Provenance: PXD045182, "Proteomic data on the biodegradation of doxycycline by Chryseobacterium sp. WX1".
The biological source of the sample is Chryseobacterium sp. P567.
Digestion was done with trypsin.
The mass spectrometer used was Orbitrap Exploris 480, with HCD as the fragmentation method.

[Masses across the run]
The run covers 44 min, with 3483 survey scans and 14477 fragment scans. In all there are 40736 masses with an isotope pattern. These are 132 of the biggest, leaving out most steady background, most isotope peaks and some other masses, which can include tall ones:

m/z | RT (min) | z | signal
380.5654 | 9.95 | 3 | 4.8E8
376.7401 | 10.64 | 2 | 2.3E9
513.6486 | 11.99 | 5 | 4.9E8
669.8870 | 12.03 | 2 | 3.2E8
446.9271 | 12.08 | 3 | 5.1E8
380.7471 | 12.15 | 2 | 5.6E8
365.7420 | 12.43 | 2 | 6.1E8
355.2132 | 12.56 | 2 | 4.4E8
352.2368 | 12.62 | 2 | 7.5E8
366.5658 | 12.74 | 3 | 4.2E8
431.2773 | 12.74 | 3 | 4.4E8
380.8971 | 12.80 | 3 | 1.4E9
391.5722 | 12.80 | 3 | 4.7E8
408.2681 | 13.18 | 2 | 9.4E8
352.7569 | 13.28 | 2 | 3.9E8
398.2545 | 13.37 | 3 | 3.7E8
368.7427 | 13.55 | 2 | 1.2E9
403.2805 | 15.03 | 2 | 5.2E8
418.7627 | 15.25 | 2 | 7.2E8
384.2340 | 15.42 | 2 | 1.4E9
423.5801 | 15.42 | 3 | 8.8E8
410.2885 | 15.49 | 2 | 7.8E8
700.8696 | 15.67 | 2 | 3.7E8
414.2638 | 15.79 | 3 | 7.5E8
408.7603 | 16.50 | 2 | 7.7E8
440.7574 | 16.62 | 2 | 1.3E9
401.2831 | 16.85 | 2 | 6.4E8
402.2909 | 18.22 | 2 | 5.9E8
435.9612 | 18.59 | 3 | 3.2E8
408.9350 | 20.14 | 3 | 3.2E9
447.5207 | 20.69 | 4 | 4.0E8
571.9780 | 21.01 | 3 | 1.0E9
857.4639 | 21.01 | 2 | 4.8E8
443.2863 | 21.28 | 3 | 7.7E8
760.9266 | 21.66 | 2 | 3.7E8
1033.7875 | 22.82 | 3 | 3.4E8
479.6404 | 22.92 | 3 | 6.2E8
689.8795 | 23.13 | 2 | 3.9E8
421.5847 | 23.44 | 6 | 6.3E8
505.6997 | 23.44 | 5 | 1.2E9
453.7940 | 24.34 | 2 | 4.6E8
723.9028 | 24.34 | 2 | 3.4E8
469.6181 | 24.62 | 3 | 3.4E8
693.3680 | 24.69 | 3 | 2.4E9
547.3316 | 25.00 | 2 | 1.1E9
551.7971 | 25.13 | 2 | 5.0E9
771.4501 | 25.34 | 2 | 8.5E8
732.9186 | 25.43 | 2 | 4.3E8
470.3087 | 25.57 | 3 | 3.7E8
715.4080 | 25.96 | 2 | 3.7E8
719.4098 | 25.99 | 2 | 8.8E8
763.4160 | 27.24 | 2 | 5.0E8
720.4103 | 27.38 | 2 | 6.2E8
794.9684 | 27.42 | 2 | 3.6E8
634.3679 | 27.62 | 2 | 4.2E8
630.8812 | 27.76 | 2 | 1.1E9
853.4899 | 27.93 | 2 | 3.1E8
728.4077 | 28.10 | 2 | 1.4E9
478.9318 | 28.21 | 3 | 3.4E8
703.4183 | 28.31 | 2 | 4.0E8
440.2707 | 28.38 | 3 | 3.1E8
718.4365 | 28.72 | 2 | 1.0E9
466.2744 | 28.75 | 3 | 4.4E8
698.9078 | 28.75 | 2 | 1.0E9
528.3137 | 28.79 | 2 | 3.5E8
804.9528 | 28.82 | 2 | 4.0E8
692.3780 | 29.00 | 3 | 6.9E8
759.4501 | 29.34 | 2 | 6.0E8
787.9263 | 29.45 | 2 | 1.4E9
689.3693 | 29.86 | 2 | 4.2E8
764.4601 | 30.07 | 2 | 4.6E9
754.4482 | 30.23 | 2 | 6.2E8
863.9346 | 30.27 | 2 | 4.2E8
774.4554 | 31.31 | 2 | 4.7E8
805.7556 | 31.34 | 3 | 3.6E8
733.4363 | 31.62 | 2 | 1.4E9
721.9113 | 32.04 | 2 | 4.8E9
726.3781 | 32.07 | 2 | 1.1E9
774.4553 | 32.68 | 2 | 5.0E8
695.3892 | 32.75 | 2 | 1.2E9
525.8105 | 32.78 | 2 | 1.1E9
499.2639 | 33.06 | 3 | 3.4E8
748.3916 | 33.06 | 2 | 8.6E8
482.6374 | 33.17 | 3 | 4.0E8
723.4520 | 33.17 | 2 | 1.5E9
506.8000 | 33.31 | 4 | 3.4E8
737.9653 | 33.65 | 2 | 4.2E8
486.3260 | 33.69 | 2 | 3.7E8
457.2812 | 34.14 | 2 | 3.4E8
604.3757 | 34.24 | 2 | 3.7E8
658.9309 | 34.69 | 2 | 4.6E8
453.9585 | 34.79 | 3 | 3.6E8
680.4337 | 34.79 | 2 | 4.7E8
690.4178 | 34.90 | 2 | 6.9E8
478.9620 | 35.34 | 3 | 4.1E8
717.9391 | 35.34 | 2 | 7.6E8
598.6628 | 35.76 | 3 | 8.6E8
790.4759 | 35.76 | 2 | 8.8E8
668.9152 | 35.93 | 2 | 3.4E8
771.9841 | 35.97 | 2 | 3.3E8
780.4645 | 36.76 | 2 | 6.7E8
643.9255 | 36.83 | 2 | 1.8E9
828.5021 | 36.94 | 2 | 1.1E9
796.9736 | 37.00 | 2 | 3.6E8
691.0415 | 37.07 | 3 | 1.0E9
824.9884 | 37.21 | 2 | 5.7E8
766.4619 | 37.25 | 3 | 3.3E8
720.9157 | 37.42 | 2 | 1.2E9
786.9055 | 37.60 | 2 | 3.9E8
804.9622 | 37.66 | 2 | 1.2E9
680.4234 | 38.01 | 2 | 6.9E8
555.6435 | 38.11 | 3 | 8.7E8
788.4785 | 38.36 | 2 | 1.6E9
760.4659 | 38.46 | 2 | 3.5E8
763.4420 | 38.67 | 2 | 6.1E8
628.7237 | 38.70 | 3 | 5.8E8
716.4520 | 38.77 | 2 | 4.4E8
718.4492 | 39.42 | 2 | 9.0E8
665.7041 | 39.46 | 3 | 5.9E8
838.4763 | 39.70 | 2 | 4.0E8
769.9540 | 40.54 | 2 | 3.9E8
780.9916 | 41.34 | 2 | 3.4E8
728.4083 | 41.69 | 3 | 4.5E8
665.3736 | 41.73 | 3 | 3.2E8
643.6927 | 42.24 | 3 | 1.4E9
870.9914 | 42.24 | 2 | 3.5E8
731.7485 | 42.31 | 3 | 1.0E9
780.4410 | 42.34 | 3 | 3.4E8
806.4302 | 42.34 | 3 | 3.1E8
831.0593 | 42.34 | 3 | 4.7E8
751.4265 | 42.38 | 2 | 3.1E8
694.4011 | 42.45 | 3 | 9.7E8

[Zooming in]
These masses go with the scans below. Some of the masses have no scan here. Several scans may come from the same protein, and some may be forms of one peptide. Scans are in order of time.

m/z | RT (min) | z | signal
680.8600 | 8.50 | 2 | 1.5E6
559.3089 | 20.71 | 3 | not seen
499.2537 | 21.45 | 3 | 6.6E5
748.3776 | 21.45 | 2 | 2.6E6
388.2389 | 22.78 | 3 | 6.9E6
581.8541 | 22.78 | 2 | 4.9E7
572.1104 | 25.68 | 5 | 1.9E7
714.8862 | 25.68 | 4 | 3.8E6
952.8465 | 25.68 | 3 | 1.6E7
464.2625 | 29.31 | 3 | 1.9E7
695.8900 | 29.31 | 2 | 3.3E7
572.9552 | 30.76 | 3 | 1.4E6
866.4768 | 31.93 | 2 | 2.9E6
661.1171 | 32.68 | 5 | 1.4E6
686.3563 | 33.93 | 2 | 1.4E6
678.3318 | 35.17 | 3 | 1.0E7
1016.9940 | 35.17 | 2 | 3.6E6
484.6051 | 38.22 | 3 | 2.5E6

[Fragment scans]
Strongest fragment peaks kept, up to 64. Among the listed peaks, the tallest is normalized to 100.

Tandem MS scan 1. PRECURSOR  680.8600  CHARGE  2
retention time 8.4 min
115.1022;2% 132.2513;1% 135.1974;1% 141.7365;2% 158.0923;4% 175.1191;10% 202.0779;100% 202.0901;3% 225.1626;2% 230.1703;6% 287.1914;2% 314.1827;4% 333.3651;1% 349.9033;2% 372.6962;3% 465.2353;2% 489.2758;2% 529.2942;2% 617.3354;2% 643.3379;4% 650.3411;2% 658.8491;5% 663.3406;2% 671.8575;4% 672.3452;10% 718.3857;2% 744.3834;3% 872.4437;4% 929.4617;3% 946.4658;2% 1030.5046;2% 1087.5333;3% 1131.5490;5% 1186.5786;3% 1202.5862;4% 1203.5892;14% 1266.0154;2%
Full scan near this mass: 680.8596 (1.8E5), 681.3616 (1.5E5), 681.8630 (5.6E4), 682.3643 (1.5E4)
Plausible peptides:
#1 [+229.1629]-GQNNTQGTGVR: 99%
Ion assignments: 158.09 y1-NH3; 175.12 y1; 230.17 tag ion; 287.19 b1; 314.18 y3-NH3; 489.28 y5; 529.29 b3; 617.34 y6; 643.34 b4; 671.86 precursor-H2O++; 672.35 precursor-NH3++; 718.39 y7; 744.38 b5; 872.44 b6; 929.46 b7; 946.47 y9; 1030.50 b8; 1087.53 b9

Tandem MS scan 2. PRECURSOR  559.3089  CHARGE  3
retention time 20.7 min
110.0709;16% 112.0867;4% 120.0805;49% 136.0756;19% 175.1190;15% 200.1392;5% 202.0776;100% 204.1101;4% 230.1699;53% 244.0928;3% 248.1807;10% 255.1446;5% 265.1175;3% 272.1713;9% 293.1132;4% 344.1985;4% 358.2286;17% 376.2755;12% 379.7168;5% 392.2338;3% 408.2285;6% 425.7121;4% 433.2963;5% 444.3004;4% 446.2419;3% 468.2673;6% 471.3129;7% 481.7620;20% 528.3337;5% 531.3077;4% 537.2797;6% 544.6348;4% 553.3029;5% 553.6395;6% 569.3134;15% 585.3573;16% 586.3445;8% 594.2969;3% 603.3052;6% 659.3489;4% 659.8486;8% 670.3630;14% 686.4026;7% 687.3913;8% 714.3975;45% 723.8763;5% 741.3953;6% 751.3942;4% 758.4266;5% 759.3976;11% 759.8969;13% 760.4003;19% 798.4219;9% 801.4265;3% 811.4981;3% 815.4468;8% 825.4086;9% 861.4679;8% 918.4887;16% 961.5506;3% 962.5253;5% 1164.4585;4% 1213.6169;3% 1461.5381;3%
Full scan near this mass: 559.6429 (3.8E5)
Plausible peptides:
#1 [+229.1629]-QIGGEFGATTGRPR: 99%
Ion assignments: 112.09 R-NH3 immonium; 120.08 F immonium; 175.12 y1; 230.17 tag ion; 244.09 int. GGE; 255.14 y2-NH3; 272.17 y2; 344.20 y6++; 358.23 b1; 379.72 y7++; 408.23 y8++; 468.27 y4-NH3; 471.31 b2; 481.76 y9++; 528.33 b3; 537.28 y10-H2O++; 553.30 precursor-H2O+++; 553.64 precursor-H2O+++ isotope; 569.31 y5-NH3; 585.36 b4; 586.34 y5; 594.30 y12-H2O++; 603.31 y12++; 659.85 y13++; 670.36 y6-NH3; 686.40 a5; 687.39 y6; 714.40 b5; 741.40 y7-NH3; 758.43 y7; 798.42 y8-NH3; 815.45 y8; 861.47 b6; 918.49 b7; 962.53 y9

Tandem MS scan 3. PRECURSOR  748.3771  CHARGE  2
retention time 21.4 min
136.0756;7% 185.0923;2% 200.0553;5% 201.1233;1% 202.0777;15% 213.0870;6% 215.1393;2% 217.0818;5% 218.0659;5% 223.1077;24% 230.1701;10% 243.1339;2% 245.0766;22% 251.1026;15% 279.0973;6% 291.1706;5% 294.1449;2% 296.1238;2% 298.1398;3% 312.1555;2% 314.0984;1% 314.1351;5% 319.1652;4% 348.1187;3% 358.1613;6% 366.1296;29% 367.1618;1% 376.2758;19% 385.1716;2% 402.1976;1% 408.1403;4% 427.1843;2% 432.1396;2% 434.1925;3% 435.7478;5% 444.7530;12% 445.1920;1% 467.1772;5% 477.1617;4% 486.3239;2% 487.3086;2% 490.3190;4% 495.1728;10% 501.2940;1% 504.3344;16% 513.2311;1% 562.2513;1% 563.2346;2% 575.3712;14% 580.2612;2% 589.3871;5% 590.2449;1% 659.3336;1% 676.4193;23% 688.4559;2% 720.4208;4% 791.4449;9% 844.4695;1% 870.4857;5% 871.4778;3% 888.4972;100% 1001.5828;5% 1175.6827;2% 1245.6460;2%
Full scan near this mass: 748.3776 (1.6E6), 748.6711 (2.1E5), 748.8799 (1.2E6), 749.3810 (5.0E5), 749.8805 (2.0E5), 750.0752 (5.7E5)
Plausible peptides:
#1 SYDELPDTAQK[+229.1629]: 99%
Ion assignments: 136.08 Y immonium; 185.09 int. PD-CO; 213.09 int. PD; 215.14 int. EL-CO; 217.08 int. DT; 223.11 a2; 230.17 tag ion; 243.13 int. EL; 245.08 int. DE; 251.10 b2; 279.10 int. YD; 296.12 int. PDT-H2O; 314.14 int. PDT; 348.12 b3-H2O; 358.16 int. DEL; 366.13 b3; 376.28 y1; 385.17 int. PDTA; 408.14 int. YDE; 435.75 y6-H2O++; 444.75 y6++; 467.18 a4; 477.16 b4-H2O; 486.32 y2-H2O; 487.31 y2-NH3; 495.17 b4; 501.29 y7++; 504.33 y2; 513.23 int. PDTAQ; 575.37 y3; 590.24 b5-H2O; 676.42 y4; 791.44 y5; 870.49 y6-H2O; 871.48 y6-NH3; 888.50 y6; 1001.58 y7; 1245.65 y9

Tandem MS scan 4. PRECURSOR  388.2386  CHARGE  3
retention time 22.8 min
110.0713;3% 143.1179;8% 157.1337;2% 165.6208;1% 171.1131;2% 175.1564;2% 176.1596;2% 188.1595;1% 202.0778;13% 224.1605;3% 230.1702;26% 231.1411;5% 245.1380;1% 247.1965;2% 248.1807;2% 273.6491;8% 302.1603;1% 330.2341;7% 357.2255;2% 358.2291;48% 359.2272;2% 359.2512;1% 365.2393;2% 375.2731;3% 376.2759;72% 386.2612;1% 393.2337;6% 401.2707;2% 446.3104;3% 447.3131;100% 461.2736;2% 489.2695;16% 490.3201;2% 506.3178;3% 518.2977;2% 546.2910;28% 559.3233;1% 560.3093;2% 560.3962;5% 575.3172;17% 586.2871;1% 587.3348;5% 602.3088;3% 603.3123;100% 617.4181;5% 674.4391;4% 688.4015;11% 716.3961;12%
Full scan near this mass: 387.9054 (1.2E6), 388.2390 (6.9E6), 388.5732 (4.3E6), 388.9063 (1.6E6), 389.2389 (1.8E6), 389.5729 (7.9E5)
Plausible peptides:
#1 [+229.1629]-QMGGLAK[+229.1629]: 99%
Ion assignments: 143.12 int. GL-CO; 171.11 int. GL; 224.16 y2++; 230.17 tag ion; 330.23 a1; 358.23 b1; 359.25 y1-NH3; 376.28 y1; 447.31 y2; 461.27 a2; 489.27 b2; 518.30 a3; 546.29 b3; 560.40 y3; 575.32 a4; 586.29 b4-NH3; 603.31 b4; 617.42 y4; 674.44 y5; 688.40 a5; 716.40 b5

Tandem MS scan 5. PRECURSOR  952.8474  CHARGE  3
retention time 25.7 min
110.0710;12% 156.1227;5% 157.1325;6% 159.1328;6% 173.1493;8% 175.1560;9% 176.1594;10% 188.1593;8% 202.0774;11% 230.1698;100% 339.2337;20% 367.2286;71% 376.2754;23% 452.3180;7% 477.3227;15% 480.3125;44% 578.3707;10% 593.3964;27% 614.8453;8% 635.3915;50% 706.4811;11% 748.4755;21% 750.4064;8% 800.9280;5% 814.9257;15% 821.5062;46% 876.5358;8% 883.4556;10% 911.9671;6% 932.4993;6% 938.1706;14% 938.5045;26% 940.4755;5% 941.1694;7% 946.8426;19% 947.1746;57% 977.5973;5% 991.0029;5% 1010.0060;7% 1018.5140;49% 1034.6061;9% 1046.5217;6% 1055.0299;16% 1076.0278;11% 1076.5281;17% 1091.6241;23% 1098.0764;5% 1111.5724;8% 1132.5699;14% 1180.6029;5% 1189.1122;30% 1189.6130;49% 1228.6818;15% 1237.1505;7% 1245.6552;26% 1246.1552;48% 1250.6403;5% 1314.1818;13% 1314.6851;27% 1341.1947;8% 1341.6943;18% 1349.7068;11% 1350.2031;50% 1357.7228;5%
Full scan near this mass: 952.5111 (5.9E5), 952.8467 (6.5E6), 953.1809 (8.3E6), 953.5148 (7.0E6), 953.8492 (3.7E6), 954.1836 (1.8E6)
Plausible peptides:
#1 [+229.1629]-HILLDTYREEEHGGTQIGTTK[+229.1629]: 99%
Ion assignments: 110.07 H immonium; 230.17 tag ion; 339.23 a1; 367.23 b1; 376.28 y1; 452.32 a2; 477.32 y2; 480.31 b2; 578.37 y3; 593.40 b3; 614.85 y10++; 635.39 y4; 706.48 b4; 748.48 y5; 750.41 b10++; 814.93 b11++; 821.51 b5; 876.54 y6; 883.46 b12++; 911.97 b13++; 940.48 b14++; 946.84 precursor-H2O+++; 947.17 precursor-NH3+++; 991.00 b15++; 1010.01 y16-NH3++; 1018.51 y16++; 1034.61 y8; 1046.52 b16-NH3++; 1055.03 b16++; 1076.03 y17++; 1076.53 y17++ isotope; 1091.62 y9; 1111.57 b17++; 1132.57 y18++; 1180.60 y19-NH3++; 1189.11 y19++; 1189.61 y19++ isotope; 1228.68 y10; 1237.15 y20-NH3++; 1245.66 y20++; 1246.16 y20++ isotope; 1357.72 y11

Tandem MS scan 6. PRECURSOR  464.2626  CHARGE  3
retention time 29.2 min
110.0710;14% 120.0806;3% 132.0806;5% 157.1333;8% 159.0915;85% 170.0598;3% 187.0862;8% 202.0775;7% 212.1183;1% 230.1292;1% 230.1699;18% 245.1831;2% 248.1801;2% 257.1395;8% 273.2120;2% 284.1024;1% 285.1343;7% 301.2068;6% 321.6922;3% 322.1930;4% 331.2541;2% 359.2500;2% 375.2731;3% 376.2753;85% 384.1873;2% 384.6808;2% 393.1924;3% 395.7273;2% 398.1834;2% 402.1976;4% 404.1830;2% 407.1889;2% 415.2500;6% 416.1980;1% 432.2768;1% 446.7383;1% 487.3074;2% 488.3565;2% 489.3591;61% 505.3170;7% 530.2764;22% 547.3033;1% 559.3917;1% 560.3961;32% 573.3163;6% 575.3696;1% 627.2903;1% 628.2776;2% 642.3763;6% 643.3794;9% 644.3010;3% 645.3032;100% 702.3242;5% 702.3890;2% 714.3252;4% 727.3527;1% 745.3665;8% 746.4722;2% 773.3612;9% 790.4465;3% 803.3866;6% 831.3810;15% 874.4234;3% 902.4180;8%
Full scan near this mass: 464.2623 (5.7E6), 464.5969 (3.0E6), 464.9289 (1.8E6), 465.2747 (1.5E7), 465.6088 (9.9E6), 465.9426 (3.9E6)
Plausible peptides:
#1 [+229.1629]-ANDDWAIK[+229.1629]: 99%
Ion assignments: 159.09 W immonium; 230.17 tag ion; 245.18 y2++; 273.21 a1; 301.21 b1; 359.25 y1-NH3; 376.28 y1; 415.25 b2; 489.36 y2; 530.28 b3; 560.40 y3; 627.29 b4-H2O; 628.28 b4-NH3; 645.30 b4; 746.47 y4; 803.39 a5; 831.38 b5; 874.42 a6; 902.42 b6

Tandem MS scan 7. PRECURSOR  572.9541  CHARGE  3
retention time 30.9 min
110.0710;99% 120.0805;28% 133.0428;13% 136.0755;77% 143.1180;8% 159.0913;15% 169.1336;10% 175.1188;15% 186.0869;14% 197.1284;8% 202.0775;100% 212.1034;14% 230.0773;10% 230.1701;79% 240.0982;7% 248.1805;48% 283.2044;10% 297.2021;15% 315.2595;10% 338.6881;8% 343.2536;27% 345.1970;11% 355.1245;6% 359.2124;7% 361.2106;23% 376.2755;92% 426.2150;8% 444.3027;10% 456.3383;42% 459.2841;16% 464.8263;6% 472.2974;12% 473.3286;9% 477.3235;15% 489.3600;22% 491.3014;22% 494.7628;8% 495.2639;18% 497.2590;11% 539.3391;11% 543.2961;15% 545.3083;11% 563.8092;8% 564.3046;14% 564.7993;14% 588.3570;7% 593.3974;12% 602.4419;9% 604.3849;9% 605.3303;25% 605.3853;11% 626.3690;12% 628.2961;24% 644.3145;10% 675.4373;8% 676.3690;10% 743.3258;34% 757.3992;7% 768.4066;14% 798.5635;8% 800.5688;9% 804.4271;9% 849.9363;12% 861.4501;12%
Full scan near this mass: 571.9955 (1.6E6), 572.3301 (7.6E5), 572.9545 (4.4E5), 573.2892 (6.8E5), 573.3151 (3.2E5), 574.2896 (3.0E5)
Plausible peptides:
#1 [+229.1629]-MPFAQGIDMAHNR: 98%
Ion assignments: 110.07 H immonium; 120.08 F immonium; 175.12 y1; 230.17 tag ion; 361.21 b1; 497.26 y4; 605.33 b3; 628.30 y5; 676.37 b4; 743.33 y6; 804.43 b5; 861.45 b6

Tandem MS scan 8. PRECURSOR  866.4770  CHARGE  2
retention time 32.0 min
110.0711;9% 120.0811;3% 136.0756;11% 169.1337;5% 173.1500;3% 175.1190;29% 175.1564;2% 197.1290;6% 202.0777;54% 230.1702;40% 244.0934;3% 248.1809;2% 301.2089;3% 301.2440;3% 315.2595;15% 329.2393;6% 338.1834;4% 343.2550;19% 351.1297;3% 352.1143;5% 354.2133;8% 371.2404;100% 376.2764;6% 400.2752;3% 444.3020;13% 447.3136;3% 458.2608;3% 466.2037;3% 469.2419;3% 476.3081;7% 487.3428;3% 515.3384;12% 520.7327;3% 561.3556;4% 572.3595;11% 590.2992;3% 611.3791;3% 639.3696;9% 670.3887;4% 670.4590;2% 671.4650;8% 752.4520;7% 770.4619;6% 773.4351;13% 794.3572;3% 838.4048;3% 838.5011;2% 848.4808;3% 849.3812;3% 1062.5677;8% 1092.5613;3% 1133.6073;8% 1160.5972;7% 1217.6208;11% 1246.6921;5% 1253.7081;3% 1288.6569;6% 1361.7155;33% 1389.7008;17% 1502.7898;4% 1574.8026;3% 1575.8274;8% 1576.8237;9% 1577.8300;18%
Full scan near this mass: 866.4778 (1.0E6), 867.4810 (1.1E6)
Plausible peptides:
#1 [+229.1629]-ITAGPTYEALDPVR: 50%
#2 [+229.1629]-ITAGPTYEAIDPVR: 50%
Ion assignments for the first candidate: 136.08 Y immonium; 169.13 int. PV-CO; 175.12 y1; 197.13 int. PV; 230.17 tag ion; 315.26 a1; 343.26 b1; 354.21 y3-NH3; 371.24 y3; 444.30 b2; 469.24 y4-NH3; 487.34 a3; 515.34 b3; 572.36 b4; 670.39 y6; 752.45 b6-H2O; 770.46 b6; 1062.57 b8; 1133.61 b9; 1160.60 y10; 1217.62 y11; 1246.69 b10; 1288.66 y12; 1361.72 b11; 1389.70 y13

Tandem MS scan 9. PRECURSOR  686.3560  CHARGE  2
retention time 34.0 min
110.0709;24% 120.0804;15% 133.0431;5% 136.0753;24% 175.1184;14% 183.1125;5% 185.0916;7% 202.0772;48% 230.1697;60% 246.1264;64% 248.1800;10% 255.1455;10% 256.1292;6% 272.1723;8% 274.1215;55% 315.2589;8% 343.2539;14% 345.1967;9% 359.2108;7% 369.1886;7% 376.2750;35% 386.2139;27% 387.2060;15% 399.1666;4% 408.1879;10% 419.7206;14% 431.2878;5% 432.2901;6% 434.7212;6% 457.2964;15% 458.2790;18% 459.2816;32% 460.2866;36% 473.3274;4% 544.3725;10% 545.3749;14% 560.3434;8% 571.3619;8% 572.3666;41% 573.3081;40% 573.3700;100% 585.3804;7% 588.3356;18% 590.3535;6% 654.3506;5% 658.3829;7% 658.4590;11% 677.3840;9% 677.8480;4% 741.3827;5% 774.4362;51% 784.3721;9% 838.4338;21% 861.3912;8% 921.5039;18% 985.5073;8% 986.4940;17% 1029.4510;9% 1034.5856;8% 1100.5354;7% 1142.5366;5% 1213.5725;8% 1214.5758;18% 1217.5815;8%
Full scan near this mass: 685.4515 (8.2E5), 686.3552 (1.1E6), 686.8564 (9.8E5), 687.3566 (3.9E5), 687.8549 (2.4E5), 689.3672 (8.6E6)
Plausible peptides:
#1 [+229.1629]-LNMPWDNPR: 99%
Ion assignments: 175.12 y1; 230.17 tag ion; 255.15 y2-NH3; 272.17 y2; 315.26 a1; 343.25 b1; 369.19 y3-NH3; 386.21 y3; 457.30 b2; 560.34 a3; 588.34 b3; 784.37 y6; 986.49 b6; 1029.45 y8; 1100.54 b7

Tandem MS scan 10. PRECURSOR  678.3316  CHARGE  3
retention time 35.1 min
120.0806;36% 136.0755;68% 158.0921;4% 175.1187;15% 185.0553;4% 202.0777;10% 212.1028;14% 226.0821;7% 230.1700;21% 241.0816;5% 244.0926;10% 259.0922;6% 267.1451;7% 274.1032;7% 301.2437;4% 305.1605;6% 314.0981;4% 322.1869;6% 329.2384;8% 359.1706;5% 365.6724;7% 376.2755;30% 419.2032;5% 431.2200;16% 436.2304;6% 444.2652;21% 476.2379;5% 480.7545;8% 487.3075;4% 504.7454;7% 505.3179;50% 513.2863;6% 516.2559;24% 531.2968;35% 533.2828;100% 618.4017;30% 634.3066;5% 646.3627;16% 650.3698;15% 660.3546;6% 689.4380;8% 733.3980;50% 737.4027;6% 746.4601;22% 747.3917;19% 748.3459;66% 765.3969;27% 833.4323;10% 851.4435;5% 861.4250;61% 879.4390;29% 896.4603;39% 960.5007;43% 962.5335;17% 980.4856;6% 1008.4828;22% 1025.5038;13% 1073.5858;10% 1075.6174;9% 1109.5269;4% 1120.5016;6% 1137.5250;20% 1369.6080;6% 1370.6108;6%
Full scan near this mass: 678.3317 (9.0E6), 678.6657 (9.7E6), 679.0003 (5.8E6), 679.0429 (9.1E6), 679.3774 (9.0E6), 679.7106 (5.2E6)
Plausible peptides:
#1 [+229.1629]-VDSFSNEEYSIPNFR: 99%
Ion assignments: 120.08 F immonium; 136.08 Y immonium; 158.09 y1-NH3; 175.12 y1; 212.10 int. PN; 226.08 int. NE-H2O; 230.17 tag ion; 241.08 int. EE-H2O; 244.09 int. NE; 259.09 int. EE; 267.15 y4++; 301.24 a1; 305.16 y2-NH3; 322.19 y2; 329.24 b1; 359.17 int. PNF; 419.20 y3-NH3; 436.23 y3; 444.27 b2; 504.75 y8-NH3++; 513.29 b3-H2O; 516.26 y4-NH3; 531.30 b3; 533.28 y4; 646.36 y5; 660.35 b4-H2O; 733.40 y6; 737.40 a5; 747.39 b5-H2O; 765.40 b5; 851.44 a6; 861.43 b6-H2O; 879.44 b6; 896.46 y7; 980.49 a7; 1008.48 b7; 1025.50 y8; 1109.53 a8; 1120.50 b8-NH3; 1137.53 b8; 1369.61 b10-H2O; 1370.61 b10-H2O isotope

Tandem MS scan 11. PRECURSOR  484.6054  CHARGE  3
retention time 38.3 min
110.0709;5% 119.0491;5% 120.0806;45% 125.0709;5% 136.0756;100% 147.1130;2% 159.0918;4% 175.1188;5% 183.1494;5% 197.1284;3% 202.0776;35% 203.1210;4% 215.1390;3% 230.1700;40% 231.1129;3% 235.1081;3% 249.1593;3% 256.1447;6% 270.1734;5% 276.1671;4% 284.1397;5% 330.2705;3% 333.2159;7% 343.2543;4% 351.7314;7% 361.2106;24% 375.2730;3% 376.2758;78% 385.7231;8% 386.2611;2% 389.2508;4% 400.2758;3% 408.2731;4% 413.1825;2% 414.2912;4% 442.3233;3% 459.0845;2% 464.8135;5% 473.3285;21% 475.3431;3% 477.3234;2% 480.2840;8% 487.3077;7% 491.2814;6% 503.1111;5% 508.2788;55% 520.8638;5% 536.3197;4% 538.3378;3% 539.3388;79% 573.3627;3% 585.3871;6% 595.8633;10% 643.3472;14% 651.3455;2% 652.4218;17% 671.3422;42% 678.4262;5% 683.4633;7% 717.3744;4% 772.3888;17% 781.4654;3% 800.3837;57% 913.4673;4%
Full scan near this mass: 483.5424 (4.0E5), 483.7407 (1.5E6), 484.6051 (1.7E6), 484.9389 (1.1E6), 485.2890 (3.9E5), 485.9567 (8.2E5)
Plausible peptides:
#1 [+229.1629]-MFYELYK[+229.1629]: 90%
Ion assignments: 120.08 F immonium; 136.08 Y immonium; 230.17 tag ion; 270.17 y2++; 333.22 a1; 361.21 b1; 376.28 y1; 480.28 a2; 508.28 b2; 539.34 y2; 643.35 a3; 652.42 y3; 671.34 b3; 772.39 a4; 781.47 y4; 800.38 b4; 913.47 b5

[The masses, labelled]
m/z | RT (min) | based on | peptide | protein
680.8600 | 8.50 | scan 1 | [+229.1629]-GQNNTQGTGVR | DUF3078 domain-containing protein (A0AAD0Z1H8)
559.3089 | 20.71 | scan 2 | [+229.1629]-QIGGEFGATTGRPR | purA
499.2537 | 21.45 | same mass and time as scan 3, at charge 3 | SYDELPDTAQK[+229.1629] | purA
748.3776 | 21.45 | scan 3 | SYDELPDTAQK[+229.1629] | purA
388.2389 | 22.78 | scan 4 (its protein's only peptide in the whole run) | [+229.1629]-QMGGLAK[+229.1629] | NADH dehydrogenase (A0A0N0IUM5) (rests on one peptide)
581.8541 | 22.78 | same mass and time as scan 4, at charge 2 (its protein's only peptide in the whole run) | [+229.1629]-QMGGLAK[+229.1629] | NADH dehydrogenase (A0A0N0IUM5) (rests on one peptide)
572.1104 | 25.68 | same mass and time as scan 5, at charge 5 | [+229.1629]-HILLDTYREEEHGGTQIGTTK[+229.1629] | purA
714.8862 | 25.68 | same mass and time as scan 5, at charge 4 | [+229.1629]-HILLDTYREEEHGGTQIGTTK[+229.1629] | purA
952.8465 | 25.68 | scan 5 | [+229.1629]-HILLDTYREEEHGGTQIGTTK[+229.1629] | purA
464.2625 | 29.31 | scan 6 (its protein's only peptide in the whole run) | [+229.1629]-ANDDWAIK[+229.1629] | SusE outer membrane protein domain-containing protein (A0A411DLY6) (rests on one peptide)
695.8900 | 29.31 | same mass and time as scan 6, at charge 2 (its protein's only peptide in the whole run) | [+229.1629]-ANDDWAIK[+229.1629] | SusE outer membrane protein domain-containing protein (A0A411DLY6) (rests on one peptide)
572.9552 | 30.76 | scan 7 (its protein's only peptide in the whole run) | [+229.1629]-MPFAQGIDMAHNR | ATPase (A0A411DLB6) (rests on one peptide)
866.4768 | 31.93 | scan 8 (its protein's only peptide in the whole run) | [+229.1629]-ITAGPTYEALDPVR (I or L uncertain) | coaBC (rests on one peptide)
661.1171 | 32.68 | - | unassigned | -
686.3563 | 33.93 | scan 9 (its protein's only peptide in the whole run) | [+229.1629]-LNMPWDNPR | SusC/RagA family TonB-linked outer membrane protein (A0AAD0YXE1) (rests on one peptide)
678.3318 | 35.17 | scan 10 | [+229.1629]-VDSFSNEEYSIPNFR | Alpha/beta hydrolase (A0A411DJ82)
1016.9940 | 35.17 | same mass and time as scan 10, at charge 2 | [+229.1629]-VDSFSNEEYSIPNFR | Alpha/beta hydrolase (A0A411DJ82)
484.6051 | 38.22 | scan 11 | [+229.1629]-MFYELYK[+229.1629] | Alpha/beta hydrolase (A0A411DJ82)

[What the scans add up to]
- Scans 2, 3 and 5: 3 peptides of Adenylosuccinate synthetase (purA, A0A411DQU9, Chryseobacterium indologenes). These scans cover residues 109-129, 291-304 and 386-396 of its 428 residues.
- Scans 10 and 11: 2 peptides of Alpha/beta hydrolase (EU348_03955, A0A411DJ82, Chryseobacterium indologenes). These scans cover residues 19-33 and 103-109 of its 376 residues.